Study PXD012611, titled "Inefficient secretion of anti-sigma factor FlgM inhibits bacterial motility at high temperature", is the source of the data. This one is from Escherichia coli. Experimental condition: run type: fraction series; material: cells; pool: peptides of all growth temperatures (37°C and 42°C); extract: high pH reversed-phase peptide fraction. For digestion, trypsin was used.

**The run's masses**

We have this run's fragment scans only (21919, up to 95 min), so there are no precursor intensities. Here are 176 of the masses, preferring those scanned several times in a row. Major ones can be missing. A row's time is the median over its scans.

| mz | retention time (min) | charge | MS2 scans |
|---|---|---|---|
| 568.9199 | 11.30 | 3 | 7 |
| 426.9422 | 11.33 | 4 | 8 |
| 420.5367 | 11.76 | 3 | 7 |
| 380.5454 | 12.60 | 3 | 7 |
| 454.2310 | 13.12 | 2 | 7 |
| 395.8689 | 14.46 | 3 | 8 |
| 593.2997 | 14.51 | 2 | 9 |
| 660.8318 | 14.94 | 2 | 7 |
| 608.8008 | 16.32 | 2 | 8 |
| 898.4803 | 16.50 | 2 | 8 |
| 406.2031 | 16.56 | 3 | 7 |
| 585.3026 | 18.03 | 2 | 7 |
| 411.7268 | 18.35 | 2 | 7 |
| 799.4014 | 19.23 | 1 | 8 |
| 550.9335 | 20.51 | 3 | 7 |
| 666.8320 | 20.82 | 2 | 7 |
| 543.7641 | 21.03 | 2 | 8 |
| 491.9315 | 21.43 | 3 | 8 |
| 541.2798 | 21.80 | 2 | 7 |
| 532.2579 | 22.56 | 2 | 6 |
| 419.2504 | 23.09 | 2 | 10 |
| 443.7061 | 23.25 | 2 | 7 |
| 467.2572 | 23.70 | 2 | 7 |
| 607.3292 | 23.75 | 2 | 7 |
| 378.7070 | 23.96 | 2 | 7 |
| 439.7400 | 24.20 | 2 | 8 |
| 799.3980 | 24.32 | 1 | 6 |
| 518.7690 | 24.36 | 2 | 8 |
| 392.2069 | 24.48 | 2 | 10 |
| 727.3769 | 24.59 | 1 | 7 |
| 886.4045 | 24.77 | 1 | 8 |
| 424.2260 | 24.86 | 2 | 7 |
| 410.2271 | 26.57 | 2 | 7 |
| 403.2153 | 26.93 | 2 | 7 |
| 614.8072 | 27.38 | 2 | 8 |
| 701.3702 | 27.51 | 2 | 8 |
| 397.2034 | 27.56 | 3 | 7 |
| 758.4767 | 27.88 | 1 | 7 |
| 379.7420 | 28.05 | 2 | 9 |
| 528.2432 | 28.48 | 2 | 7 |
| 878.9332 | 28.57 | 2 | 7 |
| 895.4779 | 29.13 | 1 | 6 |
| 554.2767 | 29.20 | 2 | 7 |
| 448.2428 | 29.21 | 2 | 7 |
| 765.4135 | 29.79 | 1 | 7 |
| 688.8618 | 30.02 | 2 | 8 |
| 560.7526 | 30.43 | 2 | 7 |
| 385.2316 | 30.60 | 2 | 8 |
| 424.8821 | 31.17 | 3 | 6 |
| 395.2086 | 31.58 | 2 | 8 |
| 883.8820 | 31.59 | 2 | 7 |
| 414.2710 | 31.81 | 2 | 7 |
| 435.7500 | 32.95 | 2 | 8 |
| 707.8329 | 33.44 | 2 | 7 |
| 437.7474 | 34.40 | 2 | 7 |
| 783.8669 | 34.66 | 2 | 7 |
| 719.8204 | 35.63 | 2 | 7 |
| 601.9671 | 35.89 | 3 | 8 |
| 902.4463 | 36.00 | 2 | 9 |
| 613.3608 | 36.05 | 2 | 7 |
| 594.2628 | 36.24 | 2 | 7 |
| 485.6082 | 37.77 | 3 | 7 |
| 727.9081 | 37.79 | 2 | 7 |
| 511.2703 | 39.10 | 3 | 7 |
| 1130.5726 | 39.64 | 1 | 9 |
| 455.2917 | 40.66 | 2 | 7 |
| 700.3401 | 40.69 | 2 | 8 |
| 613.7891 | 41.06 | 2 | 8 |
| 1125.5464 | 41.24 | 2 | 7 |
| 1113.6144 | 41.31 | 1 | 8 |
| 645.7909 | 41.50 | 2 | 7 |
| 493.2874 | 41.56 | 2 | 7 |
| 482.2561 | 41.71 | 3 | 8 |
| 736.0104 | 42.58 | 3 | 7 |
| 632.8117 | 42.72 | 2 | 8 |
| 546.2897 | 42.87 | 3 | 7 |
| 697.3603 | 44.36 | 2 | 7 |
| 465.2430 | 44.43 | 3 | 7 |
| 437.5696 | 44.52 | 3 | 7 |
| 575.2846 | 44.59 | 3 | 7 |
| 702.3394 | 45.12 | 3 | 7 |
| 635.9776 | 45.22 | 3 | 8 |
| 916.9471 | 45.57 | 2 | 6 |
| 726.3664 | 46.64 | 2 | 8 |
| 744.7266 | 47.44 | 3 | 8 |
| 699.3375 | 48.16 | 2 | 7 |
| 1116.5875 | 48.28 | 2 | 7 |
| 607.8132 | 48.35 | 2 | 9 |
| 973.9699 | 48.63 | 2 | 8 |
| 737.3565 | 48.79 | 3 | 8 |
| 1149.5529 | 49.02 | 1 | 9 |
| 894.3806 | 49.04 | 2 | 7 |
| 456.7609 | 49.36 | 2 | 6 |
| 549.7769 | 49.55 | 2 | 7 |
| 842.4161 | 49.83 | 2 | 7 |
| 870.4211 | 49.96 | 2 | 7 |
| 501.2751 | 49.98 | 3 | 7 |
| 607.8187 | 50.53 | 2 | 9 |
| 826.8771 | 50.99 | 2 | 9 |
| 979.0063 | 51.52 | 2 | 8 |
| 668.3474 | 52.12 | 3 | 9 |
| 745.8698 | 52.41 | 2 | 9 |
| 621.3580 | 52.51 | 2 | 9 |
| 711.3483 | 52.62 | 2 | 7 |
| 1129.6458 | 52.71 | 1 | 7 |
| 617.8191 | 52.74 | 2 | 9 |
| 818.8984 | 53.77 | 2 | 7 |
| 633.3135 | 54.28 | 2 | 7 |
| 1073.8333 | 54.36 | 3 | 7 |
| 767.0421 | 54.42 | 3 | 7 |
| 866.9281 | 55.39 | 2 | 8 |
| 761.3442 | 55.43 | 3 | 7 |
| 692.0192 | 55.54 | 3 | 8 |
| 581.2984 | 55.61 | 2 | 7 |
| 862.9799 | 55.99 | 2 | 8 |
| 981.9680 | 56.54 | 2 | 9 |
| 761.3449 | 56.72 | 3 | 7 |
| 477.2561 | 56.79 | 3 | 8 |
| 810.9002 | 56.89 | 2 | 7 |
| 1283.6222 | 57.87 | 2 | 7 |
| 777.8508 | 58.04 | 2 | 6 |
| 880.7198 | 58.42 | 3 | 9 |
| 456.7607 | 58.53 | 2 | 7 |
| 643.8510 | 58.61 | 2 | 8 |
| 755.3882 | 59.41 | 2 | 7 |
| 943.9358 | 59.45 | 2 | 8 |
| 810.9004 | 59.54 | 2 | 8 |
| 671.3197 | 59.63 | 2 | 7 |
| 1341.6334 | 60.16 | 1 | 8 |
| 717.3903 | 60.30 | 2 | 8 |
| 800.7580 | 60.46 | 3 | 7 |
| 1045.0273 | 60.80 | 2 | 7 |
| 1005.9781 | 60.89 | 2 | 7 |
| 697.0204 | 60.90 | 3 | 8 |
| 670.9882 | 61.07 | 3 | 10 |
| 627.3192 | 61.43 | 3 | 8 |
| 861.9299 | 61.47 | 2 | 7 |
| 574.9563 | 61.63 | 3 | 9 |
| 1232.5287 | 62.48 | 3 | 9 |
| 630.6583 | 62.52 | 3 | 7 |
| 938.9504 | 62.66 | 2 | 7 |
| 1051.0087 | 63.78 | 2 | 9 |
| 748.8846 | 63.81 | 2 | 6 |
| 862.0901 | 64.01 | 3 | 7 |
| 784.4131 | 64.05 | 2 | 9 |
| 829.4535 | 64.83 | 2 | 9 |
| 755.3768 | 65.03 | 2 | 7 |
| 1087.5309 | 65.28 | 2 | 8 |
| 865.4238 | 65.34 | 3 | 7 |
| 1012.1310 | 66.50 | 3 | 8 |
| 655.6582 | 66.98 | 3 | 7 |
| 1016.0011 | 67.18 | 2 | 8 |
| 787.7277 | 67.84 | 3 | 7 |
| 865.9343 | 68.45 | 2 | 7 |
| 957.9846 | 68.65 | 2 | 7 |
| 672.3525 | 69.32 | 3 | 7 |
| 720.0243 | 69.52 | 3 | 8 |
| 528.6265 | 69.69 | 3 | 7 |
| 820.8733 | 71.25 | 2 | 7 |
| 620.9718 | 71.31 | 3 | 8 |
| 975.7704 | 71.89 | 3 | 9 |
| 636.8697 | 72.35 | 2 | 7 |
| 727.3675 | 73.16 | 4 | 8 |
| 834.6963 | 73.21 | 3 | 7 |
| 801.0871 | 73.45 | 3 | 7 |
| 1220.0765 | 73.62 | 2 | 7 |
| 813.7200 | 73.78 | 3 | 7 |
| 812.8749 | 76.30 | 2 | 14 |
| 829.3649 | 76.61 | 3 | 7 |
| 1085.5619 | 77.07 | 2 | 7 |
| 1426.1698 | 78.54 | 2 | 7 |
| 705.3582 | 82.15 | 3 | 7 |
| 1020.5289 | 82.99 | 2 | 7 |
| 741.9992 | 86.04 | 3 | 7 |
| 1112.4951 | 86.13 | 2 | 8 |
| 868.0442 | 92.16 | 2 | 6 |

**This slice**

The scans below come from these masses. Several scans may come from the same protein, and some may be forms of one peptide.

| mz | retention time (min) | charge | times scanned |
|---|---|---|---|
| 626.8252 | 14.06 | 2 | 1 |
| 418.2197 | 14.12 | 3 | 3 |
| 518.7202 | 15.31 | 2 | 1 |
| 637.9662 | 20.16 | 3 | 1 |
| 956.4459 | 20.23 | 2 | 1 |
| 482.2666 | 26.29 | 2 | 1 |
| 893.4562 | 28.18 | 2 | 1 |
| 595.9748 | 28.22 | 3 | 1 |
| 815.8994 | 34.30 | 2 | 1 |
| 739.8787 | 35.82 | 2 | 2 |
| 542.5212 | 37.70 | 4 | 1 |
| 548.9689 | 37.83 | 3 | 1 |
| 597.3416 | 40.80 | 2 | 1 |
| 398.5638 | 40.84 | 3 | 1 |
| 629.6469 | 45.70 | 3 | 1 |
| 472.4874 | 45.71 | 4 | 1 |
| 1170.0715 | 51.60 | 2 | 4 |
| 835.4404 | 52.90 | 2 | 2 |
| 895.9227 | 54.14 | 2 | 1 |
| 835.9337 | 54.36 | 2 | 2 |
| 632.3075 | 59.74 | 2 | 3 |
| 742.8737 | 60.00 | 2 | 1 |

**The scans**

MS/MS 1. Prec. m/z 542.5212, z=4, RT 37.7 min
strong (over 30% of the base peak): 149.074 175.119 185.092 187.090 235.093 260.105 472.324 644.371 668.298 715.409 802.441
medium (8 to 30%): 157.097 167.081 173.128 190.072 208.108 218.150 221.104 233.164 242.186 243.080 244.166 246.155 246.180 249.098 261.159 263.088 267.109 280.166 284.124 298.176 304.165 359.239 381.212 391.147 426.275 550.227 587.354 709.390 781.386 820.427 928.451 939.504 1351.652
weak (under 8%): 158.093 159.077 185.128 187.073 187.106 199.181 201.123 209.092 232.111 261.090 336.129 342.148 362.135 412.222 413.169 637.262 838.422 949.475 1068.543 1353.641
Fragment annotation:
175.12,y1 +R
246.16,y2 +A
359.24,y3 +I
472.32,y4 +I
587.35,y5 +D
644.37,y6 +G
715.41,y7 +A
802.44,y8 +S
939.50,y9 +H
1068.54,y10 +E
1351.65,y13 +PAD
263.09,b2 +MM
391.15,b3 +Q
158.09,y1-NH3
235.09,a2
280.17,PSI-H2O internal
284.12,PAD internal
298.18,PSI internal
413.17,PADE internal
550.23,PADEH internal
637.26,PADEHS internal
Best hit: MMQPSIKPADEHSAGDIIAR
Assignment confidence: 99%
Protein: Protein phosphatase CheZ (cheZ, Q8XCG0)

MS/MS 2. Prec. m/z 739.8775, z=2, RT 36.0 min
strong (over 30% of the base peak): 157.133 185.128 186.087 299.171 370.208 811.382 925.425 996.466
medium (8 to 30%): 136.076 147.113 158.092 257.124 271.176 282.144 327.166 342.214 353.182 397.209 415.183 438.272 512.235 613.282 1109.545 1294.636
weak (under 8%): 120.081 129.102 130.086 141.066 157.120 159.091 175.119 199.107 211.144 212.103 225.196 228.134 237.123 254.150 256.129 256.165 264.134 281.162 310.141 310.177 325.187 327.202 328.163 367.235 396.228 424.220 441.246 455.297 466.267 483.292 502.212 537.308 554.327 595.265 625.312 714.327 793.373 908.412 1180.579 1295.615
Fragment annotation: none
Best hit: no peptide assigned

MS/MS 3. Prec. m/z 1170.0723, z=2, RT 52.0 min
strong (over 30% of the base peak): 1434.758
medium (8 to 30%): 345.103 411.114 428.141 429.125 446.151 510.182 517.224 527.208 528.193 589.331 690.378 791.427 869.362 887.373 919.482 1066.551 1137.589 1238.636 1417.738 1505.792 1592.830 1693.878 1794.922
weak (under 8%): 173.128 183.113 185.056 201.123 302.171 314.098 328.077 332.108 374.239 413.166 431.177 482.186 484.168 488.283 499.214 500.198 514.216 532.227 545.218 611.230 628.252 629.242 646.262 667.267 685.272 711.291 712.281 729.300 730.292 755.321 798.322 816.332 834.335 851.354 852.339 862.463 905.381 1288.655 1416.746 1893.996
Fragment annotation: none
Best hit: not identified

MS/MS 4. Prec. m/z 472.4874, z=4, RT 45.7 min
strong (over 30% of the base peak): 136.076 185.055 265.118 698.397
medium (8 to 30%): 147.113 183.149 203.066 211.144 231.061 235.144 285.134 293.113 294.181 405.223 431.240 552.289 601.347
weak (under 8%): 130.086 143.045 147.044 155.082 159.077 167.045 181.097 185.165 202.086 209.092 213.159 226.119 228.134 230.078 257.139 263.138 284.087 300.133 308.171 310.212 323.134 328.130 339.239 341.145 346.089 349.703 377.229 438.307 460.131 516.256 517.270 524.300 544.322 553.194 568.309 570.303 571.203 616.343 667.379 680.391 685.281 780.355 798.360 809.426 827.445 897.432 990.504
Fragment annotation:
147.11,y1 +K
294.18,y2 +F
431.24,y3 +H
544.32,y4 +L
601.35,y5 +G
698.40,y6 +P
349.70,y6 2+
827.45,y7 +E
990.50,y8 +Y
231.06,b2 +DD
346.09,b3 +D
460.13,b4 +N
685.28,b6 +KP
798.36,b7 +L
897.43,b8 +V
130.09,y1-NH3
809.43,y7-H2O
405.22,y7-H2O 2+
571.20,b5-NH3
780.36,b7-H2O
203.07,a2
155.08,PG internal
183.15,PL-CO internal
185.17,LV-CO internal
211.14,PL internal
213.16,LV internal
230.08,DN internal
235.14,VY-CO internal
257.14,HF-CO internal
263.14,VY internal
265.12,YE-CO internal
285.13,HF internal
293.11,YE internal
308.17,GLH internal
310.21,PLV internal
339.24,KPL internal
438.31,KPLV internal
552.29,PGLHF internal
136.08,imm Y
Best hit: DDDNKPLVYEPGLHFK
Assignment confidence: 99%
Protein: Modulator of FtsH protease HflC (hflC, P0ABC5)

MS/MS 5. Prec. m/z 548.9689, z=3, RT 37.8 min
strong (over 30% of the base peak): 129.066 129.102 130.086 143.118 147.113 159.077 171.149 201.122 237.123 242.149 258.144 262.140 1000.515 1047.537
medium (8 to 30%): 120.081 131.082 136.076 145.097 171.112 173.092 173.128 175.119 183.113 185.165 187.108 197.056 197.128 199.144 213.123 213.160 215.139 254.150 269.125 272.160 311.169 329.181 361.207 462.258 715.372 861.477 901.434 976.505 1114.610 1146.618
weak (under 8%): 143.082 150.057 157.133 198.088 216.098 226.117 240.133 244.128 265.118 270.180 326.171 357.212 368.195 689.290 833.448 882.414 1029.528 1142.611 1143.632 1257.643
Fragment annotation:
147.11,y1 +K
262.14,y2 +D
361.21,y3 +V
462.26,y4 +T
861.48,y8
976.51,y9 +D
1047.54,y10 +A
1146.62,y11 +V
129.07,b2 +GA
242.15,b3 +L
329.18,b4 +S
129.10,y1-H2O
130.09,y1-NH3
244.13,y2-H2O
272.16,y5-H2O 2+
1029.53,y10-H2O
311.17,b4-H2O
240.13,SAV-H2O internal
258.14,SAV internal
270.18,AVV internal
357.21,SAVV internal
Best hit: GALSAVVADSRGVTVDK
Assignment confidence: 99%
Protein: Large ribosomal subunit protein uL10 (rplJ, P0A7J5)

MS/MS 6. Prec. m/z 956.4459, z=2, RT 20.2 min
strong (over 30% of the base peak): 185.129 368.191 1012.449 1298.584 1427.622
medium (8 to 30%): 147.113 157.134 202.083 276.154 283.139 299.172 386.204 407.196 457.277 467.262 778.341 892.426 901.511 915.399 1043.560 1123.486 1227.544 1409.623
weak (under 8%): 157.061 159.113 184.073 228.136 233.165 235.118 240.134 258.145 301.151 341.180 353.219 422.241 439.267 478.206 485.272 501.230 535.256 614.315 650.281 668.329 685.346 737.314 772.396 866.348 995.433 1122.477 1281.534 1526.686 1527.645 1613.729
Fragment annotation:
147.11,y1 +K
276.15,y2 +E
407.20,y3 +M
535.26,y4 +Q
650.28,y5 +D
778.34,y6 +Q
915.40,y7 +H
1012.45,y8 +P
1227.54,y10 +SQ
1298.58,y11 +A
1427.62,y12 +E
1526.69,y13 +V
1613.73,y14 +S
185.13,b2 +AL
299.17,b3 +N
386.20,b4 +S
485.27,b5 +V
614.32,b6 +E
685.35,b7 +A
258.15,y2-H2O
995.43,y8-NH3
1123.49,y9-NH3
1409.62,y12-H2O
368.19,b4-H2O
467.26,b5-H2O
668.33,b7-NH3
157.13,a2
457.28,a5
184.07,NS-H2O internal
202.08,NS internal
228.14,LN internal
235.12,PH internal
283.14,NSV-H2O internal
301.15,NSV internal
478.21,PHQD internal
Best hit: ALNSVEASQPHQDQMEK
Assignment confidence: 99%
Protein: Protein phosphatase CheZ (cheZ, Q8XCG0)

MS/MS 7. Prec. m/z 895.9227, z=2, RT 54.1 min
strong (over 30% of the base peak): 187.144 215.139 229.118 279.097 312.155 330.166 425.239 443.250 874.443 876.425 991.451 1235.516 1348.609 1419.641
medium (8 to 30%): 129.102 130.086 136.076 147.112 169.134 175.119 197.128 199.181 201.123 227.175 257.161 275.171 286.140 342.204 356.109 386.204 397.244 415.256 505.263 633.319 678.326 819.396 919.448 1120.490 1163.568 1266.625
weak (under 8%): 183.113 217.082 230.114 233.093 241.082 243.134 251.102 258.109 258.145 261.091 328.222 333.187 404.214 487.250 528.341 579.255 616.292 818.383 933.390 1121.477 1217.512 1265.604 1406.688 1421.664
Fragment annotation:
147.11,y1 +K
275.17,y2 +Q
404.21,y3 +E
505.26,y4 +T
633.32,y5 +Q
819.40,y6 +W
876.43,y7 +G
991.45,y8 +N(deam)
1120.49,y9 +E
1235.52,y10 +D
1348.61,y11 +L
229.12,b2 +LD
330.17,b3 +T
443.25,b4 +L
129.10,y1-H2O
130.09,y1-NH3
257.16,y2-H2O
258.15,y2-NH3
386.20,y3-H2O
487.25,y4-H2O
616.29,y5-NH3
1217.51,y10-H2O
312.16,b3-H2O
425.24,b4-H2O
201.12,a2
415.26,a4
187.14,TL-CO internal
197.13,TL-H2O internal
199.18,LL-CO internal
215.14,TL internal
217.08,DT internal
227.18,LL internal
230.11,QT internal
258.11,EQ internal
328.22,TLL internal
342.20,LLD internal
Best hit: LDTLLDEN(deam)GWQTEQK
Assignment confidence: 99%
Protein: Regulator of sigma S factor FliZ (fliZ, P52627)

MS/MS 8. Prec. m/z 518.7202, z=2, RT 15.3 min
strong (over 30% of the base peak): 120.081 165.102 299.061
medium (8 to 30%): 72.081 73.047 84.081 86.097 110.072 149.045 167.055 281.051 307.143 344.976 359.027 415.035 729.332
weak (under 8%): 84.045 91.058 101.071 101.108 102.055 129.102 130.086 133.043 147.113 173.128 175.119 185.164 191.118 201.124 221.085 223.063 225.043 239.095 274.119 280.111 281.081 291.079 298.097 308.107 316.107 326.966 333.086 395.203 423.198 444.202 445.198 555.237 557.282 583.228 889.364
Fragment annotation:
147.11,y1 +K
307.14,y2 +C(cam)
444.20,y3 +H
557.28,y4 +L
729.33,y6 +GD
889.36,y7 +C(cam)
308.11,b2 +FC(cam)
129.10,y1-H2O
130.09,y1-NH3
280.11,a2
333.09,C(cam)GD internal
423.20,GDLH internal
84.08,imm K-NH3
86.10,imm L/I
101.11,imm K
110.07,imm H
120.08,imm F
133.04,imm C(cam)
Best hit: FC(cam)GDLHC(cam)K
Assignment confidence: 99%
Protein: Regulator of sigma S factor FliZ (fliZ, P52627)

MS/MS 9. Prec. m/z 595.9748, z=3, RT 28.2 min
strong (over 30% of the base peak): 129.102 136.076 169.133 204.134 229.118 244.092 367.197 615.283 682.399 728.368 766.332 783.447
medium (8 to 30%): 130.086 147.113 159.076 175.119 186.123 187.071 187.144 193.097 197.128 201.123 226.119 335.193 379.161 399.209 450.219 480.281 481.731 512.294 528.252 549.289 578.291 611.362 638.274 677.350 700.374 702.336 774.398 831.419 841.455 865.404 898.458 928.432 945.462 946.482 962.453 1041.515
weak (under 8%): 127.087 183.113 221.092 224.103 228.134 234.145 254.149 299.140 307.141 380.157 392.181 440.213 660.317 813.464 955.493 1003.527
Fragment annotation:
147.11,y1 +K
234.15,y2 +S
335.19,y3 +T
450.22,y4 +D
549.29,y5 +V
677.35,y6 +Q
774.40,y7 +P
831.42,y8 +G
945.46,y9 +N
528.25,b4
615.28,b5 +S
728.37,b6 +L
841.46,b7 +L
955.49,b8 +N
129.10,y1-H2O
130.09,y1-NH3
660.32,y6-NH3
928.43,y9-NH3
1041.52,y10-NH3
299.14,b5-H2O 2+
700.37,a6
440.21,PQVD internal
Best hit: RENQSLLNGPQVDTSK
Assignment confidence: 99%
Protein: Protein phosphatase CheZ (cheZ, Q8XCG0)
Probable second peptide in the scan: DAGYTAVISHR, 2+, precursor 595.30. Ions: y1 175.12, b2 187.07, b3 244.09, y3 399.21, y4 512.29, y5 611.36, y6 682.40, y7 783.45, y9 1003.53

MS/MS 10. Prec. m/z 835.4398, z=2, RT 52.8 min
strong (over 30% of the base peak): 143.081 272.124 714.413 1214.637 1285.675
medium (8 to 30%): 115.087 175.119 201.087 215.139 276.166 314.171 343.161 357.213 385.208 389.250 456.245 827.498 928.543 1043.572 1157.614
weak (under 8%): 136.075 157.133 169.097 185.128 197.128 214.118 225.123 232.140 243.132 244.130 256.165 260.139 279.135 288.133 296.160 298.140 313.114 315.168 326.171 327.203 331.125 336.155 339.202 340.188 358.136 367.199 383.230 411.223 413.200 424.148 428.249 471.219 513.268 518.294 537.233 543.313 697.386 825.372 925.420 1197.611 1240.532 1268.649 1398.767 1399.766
Fragment annotation:
175.12,y1 +R
276.17,y2 +T
389.25,y3 +I
518.29,y4 +E
714.41,y6 +PV
827.50,y7 +I
928.54,y8 +T
1043.57,y9 +D
1157.61,y10 +N
1214.64,y11 +G
1285.68,y12 +A
1398.77,y13 +L
143.08,b2 +AA
272.12,b3 +E
385.21,b4 +L
456.25,b5 +A
513.27,b6 +G
697.39,y6-NH3
1197.61,y11-NH3
1268.65,y12-NH3
367.20,b4-H2O
825.37,b9-H2O
115.09,a2
244.13,a3
357.21,a4
428.25,a5
157.13,LA-CO internal
185.13,LA internal
197.13,PV internal
201.09,AE internal
215.14,TI internal
225.12,EL-H2O internal
243.13,EL internal
296.16,AEL-H2O internal
313.11,NDT-H2O internal
314.17,AEL internal
326.17,PVE internal
331.13,NDT internal
358.14,AGND internal
1399.77,y13 13C
Best hit: AAELAGNDTIPVEITR
Assignment confidence: 99%
Protein: Protein HemY (hemY, P0ACB9)

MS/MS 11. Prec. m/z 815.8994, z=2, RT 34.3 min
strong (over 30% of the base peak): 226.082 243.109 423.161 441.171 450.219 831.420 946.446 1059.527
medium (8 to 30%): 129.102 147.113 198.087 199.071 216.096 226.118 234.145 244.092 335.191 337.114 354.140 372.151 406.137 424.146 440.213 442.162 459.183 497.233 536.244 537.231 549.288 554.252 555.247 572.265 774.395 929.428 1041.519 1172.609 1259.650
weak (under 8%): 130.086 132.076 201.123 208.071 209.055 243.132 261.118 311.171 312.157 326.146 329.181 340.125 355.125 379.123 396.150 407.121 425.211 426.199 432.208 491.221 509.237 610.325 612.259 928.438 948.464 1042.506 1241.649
Compared with scan 9, this peptide measures about 155.12 Da lighter. The peaks in common include scan 9's y1, y2, y3, y4, y5, y7 and y8.
Fragment annotation:
147.11,y1 +K
234.15,y2 +S
335.19,y3 +T
450.22,y4 +D
549.29,y5 +V
774.40,y7 +PQ
831.42,y8 +G
946.45,y9 +N(deam)
1059.53,y10 +L
1172.61,y11 +L
1259.65,y12 +S
244.09,b2 +EN
372.15,b3 +Q
459.18,b4 +S
572.27,b5 +L
129.10,y1-H2O
130.09,y1-NH3
432.21,y4-H2O
928.44,y9-H2O
929.43,y9-NH3
1041.52,y10-H2O
1042.51,y10-NH3
1241.65,y12-H2O
226.08,b2-H2O
354.14,b3-H2O
355.13,b3-NH3
441.17,b4-H2O
442.16,b4-NH3
554.25,b5-H2O
555.25,b5-NH3
216.10,a2
201.12,SL internal
226.12,PQ internal
243.11,NQ internal
311.17,QSL-H2O internal
329.18,QSL internal
440.21,PQVD internal
Best hit: ENQSLLN(deam)GPQVDTSK
Assignment confidence: 99%
Protein: Protein phosphatase CheZ (cheZ, Q8XCG0)

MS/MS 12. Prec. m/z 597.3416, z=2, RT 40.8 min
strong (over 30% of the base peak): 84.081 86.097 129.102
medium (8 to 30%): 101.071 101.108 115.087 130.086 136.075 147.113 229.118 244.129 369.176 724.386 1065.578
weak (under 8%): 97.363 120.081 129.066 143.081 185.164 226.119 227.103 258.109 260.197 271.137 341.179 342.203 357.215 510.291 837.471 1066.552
Fragment annotation:
147.11,y1 +K
260.20,y2 +I
510.29,y4 +SY
724.39,y6 +VD
837.47,y7 +I
1065.58,y9 +DL
244.13,b2 +KD
357.22,b3 +L
129.10,y1-H2O
130.09,y1-NH3
226.12,b2-H2O
227.10,b2-NH3
101.11,a1
229.12,DL internal
342.20,DLI internal
84.08,imm K-NH3
86.10,imm L/I
136.08,imm Y
Best hit: KDLIVDSYIK
Assignment confidence: 99%
Protein: Modulator of FtsH protease HflC (hflC, P0ABC5)

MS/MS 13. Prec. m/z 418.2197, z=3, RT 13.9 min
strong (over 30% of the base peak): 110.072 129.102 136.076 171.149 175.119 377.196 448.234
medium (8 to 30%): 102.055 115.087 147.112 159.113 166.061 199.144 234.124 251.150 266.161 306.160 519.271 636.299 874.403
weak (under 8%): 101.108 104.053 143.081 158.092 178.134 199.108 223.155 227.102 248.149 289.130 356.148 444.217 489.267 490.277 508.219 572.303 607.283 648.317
Fragment annotation:
175.12,y1 +R
306.16,y2 +M
377.20,y3 +A
448.23,y4 +A
519.27,y5 +A
648.32,y6 +E
874.40,y8 +PE
251.15,b2 +LH
158.09,y1-NH3
289.13,y2-NH3
223.16,a2
115.09,AA-CO internal
143.08,AA internal
199.11,PE-CO internal
227.10,PE internal
266.16,HK internal
356.15,PEE internal
101.11,imm K
102.06,imm E
104.05,imm M
110.07,imm H
Best hit: LHKPEEAAAMR
Assignment confidence: 99%
Protein: Protein HemY (hemY, P0ACB9)

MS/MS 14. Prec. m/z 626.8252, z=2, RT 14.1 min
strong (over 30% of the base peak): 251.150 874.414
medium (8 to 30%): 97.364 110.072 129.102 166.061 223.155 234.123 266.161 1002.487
Fragment annotation:
874.41,y8
1002.49,y9 +K
251.15,b2 +LH
223.16,a2
266.16,HK internal
110.07,imm H
Best hit: LHKPEEAAAMR
Assignment confidence: 60%
Protein: Protein HemY (hemY, P0ACB9), if the peptide is right

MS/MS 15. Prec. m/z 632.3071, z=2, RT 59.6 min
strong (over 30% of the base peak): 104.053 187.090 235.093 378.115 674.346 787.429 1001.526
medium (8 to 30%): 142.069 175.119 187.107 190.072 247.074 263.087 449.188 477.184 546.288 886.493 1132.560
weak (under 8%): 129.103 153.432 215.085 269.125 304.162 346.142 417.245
Fragment annotation:
175.12,y1 +R
304.16,y2 +E
417.25,y3 +I
546.29,y4 +E
674.35,y5 +Q
787.43,y6 +I
886.49,y7 +V
1001.53,y8 +D
1132.56,y9 +M
263.09,b2 +MM
378.12,b3 +D
477.18,b4 +V
235.09,a2
449.19,a4
247.07,MD internal
346.14,MDV internal
104.05,imm M
Best hit: MMDVIQEIER
Assignment confidence: 99%
Protein: Protein phosphatase CheZ (cheZ, Q8XCG0)

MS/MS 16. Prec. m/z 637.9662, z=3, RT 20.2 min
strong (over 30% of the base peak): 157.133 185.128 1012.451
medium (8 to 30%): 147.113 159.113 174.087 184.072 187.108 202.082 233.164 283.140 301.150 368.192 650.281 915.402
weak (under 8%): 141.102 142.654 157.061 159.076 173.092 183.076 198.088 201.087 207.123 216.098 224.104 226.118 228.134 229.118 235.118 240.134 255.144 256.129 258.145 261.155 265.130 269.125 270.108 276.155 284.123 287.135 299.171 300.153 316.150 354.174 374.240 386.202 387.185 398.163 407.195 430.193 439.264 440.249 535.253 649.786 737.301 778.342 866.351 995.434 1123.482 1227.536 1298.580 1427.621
Same neutral mass as scan 6, in a different charge state and at about the same time. The peaks in common include scan 6's y4, y5, y6, y7, y8, y10, y11 and y12.
Fragment annotation:
147.11,y1 +K
276.16,y2 +E
407.20,y3 +M
535.25,y4 +Q
650.28,y5 +D
778.34,y6 +Q
915.40,y7 +H
1012.45,y8 +P
1227.54,y10 +SQ
1298.58,y11 +A
649.79,y11 2+
1427.62,y12 +E
185.13,b2 +AL
299.17,b3 +N
386.20,b4 +S
258.15,y2-H2O
995.43,y8-NH3
1123.48,y9-NH3
368.19,b4-H2O
157.13,a2
159.08,AS internal
159.11,SV-CO internal
173.09,EA-CO internal
174.09,NS-CO internal
183.08,EA-H2O internal
184.07,NS-H2O internal
187.11,SV internal
198.09,SQ-H2O internal
201.09,EA internal
202.08,NS internal
207.12,PH-CO internal
216.10,SQ internal
226.12,QP internal
228.13,LN internal
229.12,VE internal
235.12,PH internal
269.13,ASQ-H2O internal
283.14,NSV-H2O internal
287.14,ASQ internal
300.15,VEA internal
301.15,NSV internal
316.15,SVE internal
387.19,SVEA internal
430.19,NSVE internal
737.30,PHQDQM internal
Best hit: ALNSVEASQPHQDQMEK
Assignment confidence: 99%
Protein: Protein phosphatase CheZ (cheZ, Q8XCG0)

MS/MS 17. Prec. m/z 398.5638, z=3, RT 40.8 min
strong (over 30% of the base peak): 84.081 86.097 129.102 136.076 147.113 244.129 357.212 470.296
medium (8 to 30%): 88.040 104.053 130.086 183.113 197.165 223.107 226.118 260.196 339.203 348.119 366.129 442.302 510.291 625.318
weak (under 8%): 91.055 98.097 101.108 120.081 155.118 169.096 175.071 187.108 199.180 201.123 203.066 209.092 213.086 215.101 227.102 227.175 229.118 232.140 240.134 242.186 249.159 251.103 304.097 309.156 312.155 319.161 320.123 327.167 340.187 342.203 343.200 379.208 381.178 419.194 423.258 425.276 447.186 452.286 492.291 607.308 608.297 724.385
The same neutral mass as scan 12, at another charge and at about the same time. Recurring here: that scan's b2, b3, y1, y2, y4 and y6.
Fragment annotation:
147.11,y1 +K
260.20,y2 +I
423.26,y3 +Y
510.29,y4 +S
625.32,y5 +D
724.39,y6 +V
244.13,b2 +KD
357.21,b3 +L
470.30,b4 +I
129.10,y1-H2O
130.09,y1-NH3
242.19,y2-H2O
607.31,y5-H2O
608.30,y5-NH3
226.12,b2-H2O
227.10,b2-NH3
339.20,b3-H2O
340.19,b3-NH3
452.29,b4-H2O
101.11,a1
442.30,a4
175.07,DS-CO internal
187.11,VD-CO internal
199.18,LI-CO internal
201.12,DL-CO internal
203.07,DS internal
215.10,VD internal
223.11,SY-CO internal
227.18,LI internal
229.12,DL internal
251.10,SY internal
342.20,DLI internal
348.12,DSY-H2O internal
366.13,DSY internal
84.08,imm K-NH3
86.10,imm L/I
88.04,imm D
136.08,imm Y
Best hit: KDLIVDSYIK
Assignment confidence: 99%
Protein: Modulator of FtsH protease HflC (hflC, P0ABC5)

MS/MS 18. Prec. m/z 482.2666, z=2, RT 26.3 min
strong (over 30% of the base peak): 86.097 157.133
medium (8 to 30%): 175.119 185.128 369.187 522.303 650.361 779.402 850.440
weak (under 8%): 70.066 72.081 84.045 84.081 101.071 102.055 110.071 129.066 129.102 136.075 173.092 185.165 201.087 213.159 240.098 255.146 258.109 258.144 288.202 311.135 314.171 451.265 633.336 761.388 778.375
Fragment annotation:
175.12,y1 +R
288.20,y2 +I
451.27,y3 +Y
522.30,y4 +A
650.36,y5 +Q
779.40,y6 +E
850.44,y7 +A
185.13,b2 +LA
314.17,b3 +E
633.34,y5-NH3
761.39,y6-H2O
157.13,a2
173.09,AE-CO internal
201.09,AE internal
240.10,EQ-H2O internal
258.11,EQ internal
84.05,imm E-H2O
86.10,imm L/I
101.07,imm Q
102.06,imm E
136.08,imm Y
Best hit: LAEQAYIR
Assignment confidence: 99%
Protein: Protein HemY (hemY, P0ACB9)

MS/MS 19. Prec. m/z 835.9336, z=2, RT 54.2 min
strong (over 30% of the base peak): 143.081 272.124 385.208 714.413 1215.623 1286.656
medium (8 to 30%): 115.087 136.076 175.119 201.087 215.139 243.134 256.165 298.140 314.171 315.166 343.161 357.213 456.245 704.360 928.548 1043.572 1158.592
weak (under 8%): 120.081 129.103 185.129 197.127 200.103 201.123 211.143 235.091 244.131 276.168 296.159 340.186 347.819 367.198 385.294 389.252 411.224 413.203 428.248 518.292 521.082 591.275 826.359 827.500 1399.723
Against scan 10, the neutral mass is about 0.99 Da heavier. The peaks in common include that scan's y1, y2, y3, y4, y6, y7, y8 and y9. Shifted by that mass: that scan's y10 to 1158.59, y11 to 1215.62, y12 to 1286.66.
Fragment annotation:
175.12,y1 +R
276.17,y2 +T
389.25,y3 +I
518.29,y4 +E
714.41,y6 +PV
827.50,y7 +I
928.55,y8 +T
1043.57,y9 +D
1158.59,y10 +N(deam)
1215.62,y11 +G
1286.66,y12 +A
143.08,b2 +AA
272.12,b3 +E
385.21,b4 +L
456.25,b5 +A
367.20,b4-H2O
826.36,b9-H2O
115.09,a2
244.13,a3
357.21,a4
428.25,a5
185.13,LA internal
197.13,PV internal
201.09,AE internal
211.14,IP internal
215.14,TI internal
243.13,EL internal
296.16,AEL-H2O internal
314.17,AEL internal
Best hit: AAELAGN(deam)DTIPVEITR
Assignment confidence: 99%
Protein: Protein HemY (hemY, P0ACB9)

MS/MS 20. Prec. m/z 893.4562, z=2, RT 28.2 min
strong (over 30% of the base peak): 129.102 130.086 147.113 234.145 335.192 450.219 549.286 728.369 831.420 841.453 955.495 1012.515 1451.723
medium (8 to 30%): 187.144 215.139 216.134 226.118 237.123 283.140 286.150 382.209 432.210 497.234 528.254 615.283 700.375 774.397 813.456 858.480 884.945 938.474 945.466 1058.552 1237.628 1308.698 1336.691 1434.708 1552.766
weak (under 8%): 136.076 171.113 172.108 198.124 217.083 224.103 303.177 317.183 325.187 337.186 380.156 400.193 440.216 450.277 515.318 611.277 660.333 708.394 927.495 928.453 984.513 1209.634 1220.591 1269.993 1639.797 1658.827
Same neutral mass as scan 9, in a different charge state and at about the same time. Shared peaks include scan 9's y1, y2, y3, y4, y5, y7, y8 and y9.
Fragment annotation:
147.11,y1 +K
234.15,y2 +S
335.19,y3 +T
450.22,y4 +D
549.29,y5 +V
774.40,y7 +PQ
831.42,y8 +G
945.47,y9 +N
1058.55,y10 +L
286.15,b2 +RE
400.19,b3 +N
528.25,b4 +Q
615.28,b5 +S
728.37,b6 +L
841.45,b7 +L
955.50,b8 +N
1012.52,b9 +G
1237.63,b11 +PQ
1336.69,b12 +V
1451.72,b13 +D
1552.77,b14 +T
1639.80,b15 +S
129.10,y1-H2O
130.09,y1-NH3
216.13,y2-H2O
317.18,y3-H2O
432.21,y4-H2O
938.47,b8-NH3
1220.59,b11-NH3
1434.71,b13-NH3
700.38,a6
813.46,a7
927.50,a8
1209.63,a11
1308.70,a12
884.95,p-NH3 2+
198.12,PQ-CO internal
217.08,DT internal
226.12,PQ internal
283.14,GPQ internal
325.19,PQV internal
382.21,LNGP internal
440.22,PQVD internal
Best hit: RENQSLLNGPQVDTSK
Assignment confidence: 99%
Protein: Protein phosphatase CheZ (cheZ, Q8XCG0)

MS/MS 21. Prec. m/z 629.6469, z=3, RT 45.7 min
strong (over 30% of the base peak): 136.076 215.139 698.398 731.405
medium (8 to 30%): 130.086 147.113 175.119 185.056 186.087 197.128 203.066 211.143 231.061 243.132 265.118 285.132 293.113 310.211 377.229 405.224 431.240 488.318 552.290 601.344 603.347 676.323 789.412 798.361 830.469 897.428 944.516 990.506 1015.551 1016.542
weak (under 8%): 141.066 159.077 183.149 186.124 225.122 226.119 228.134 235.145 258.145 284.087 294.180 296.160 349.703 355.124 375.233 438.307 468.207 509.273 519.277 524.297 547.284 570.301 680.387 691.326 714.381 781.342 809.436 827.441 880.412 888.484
Same neutral mass as scan 4, in a different charge state and at about the same time. Recurring here: scan 4's y1, y2, y3, y5, y6, y6 2+, y7 and y8.
Fragment annotation:
147.11,y1 +K
294.18,y2 +F
431.24,y3 +H
601.34,y5 +GL
698.40,y6 +P
349.70,y6 2+
827.44,y7 +E
990.51,y8 +Y
231.06,b2 +DD
798.36,b7
897.43,b8 +V
130.09,y1-NH3
809.44,y7-H2O
781.34,b7-NH3
203.07,a2
183.15,PL-CO internal
211.14,PL internal
265.12,YE-CO internal
285.13,HF internal
293.11,YE internal
310.21,PLV internal
405.22,PGLH internal
438.31,KPLV internal
552.29,PGLHF internal
136.08,imm Y
Best hit: DDDNKPLVYEPGLHFK
Assignment confidence: 99%
Protein: Modulator of FtsH protease HflC (hflC, P0ABC5)
Probable second peptide in the scan: ELANVQDLTVR, 2+, precursor 629.34. Ions: y1 175.12, b2 243.13, y3 375.23, y4 488.32, y5 603.35, y6 731.41, y7 830.47, y8 944.52, y9 1015.55

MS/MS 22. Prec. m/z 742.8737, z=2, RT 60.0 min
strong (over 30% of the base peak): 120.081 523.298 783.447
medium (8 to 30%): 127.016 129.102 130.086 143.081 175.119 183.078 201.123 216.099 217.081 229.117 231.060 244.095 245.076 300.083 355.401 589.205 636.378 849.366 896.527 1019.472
Fragment annotation: none
Best hit: no peptide assigned

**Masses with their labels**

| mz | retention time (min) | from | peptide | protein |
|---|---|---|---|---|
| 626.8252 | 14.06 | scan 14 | LHKPEEAAAMR (uncertain) | hemY, if the peptide is right |
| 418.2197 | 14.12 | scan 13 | LHKPEEAAAMR | hemY |
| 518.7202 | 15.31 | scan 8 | FC(cam)GDLHC(cam)K | fliZ |
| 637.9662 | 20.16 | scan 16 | ALNSVEASQPHQDQMEK | cheZ |
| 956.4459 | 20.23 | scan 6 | ALNSVEASQPHQDQMEK | cheZ |
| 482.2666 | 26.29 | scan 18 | LAEQAYIR | hemY |
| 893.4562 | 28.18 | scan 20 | RENQSLLNGPQVDTSK | cheZ |
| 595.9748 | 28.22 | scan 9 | RENQSLLNGPQVDTSK | cheZ |
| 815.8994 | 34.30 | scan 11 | ENQSLLN(deam)GPQVDTSK | cheZ |
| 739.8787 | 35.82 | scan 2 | not assigned | - |
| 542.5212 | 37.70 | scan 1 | MMQPSIKPADEHSAGDIIAR | cheZ |
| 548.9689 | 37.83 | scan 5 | GALSAVVADSRGVTVDK | rplJ |
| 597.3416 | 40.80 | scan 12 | KDLIVDSYIK | hflC |
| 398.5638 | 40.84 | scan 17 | KDLIVDSYIK | hflC |
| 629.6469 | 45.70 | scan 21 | DDDNKPLVYEPGLHFK | hflC |
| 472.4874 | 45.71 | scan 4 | DDDNKPLVYEPGLHFK | hflC |
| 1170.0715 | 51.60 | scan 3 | not assigned | - |
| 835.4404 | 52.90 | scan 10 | AAELAGNDTIPVEITR | hemY |
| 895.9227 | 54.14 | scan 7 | LDTLLDEN(deam)GWQTEQK | fliZ |
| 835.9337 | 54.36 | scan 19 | AAELAGN(deam)DTIPVEITR | hemY |
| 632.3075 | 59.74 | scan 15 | MMDVIQEIER | cheZ |
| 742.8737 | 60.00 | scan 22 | not assigned | - |

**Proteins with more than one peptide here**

- Scans 1, 6, 9, 11, 15, 16 and 20: 5 peptides of Protein phosphatase CheZ (cheZ, Q8XCG0). These scans cover residues 1-20, 69-85, 152-161 and 180-195 of its 214 residues.
- Scans 4, 12, 17 and 21: 2 peptides of Modulator of FtsH protease HflC (hflC, P0ABC5). These scans cover residues 40-55 and 85-94 of its 334 residues.
- Scans 7 and 8: 2 peptides of Regulator of sigma S factor FliZ (fliZ, P52627). These scans cover residues 52-66 and 74-81 of its 183 residues.
- Scans 10, 13, 18 and 19: 3 peptides of Protein HemY (hemY, P0ACB9). These scans cover residues 144-159, 192-199 and 374-384 of its 398 residues. Scan 14 may belong here too.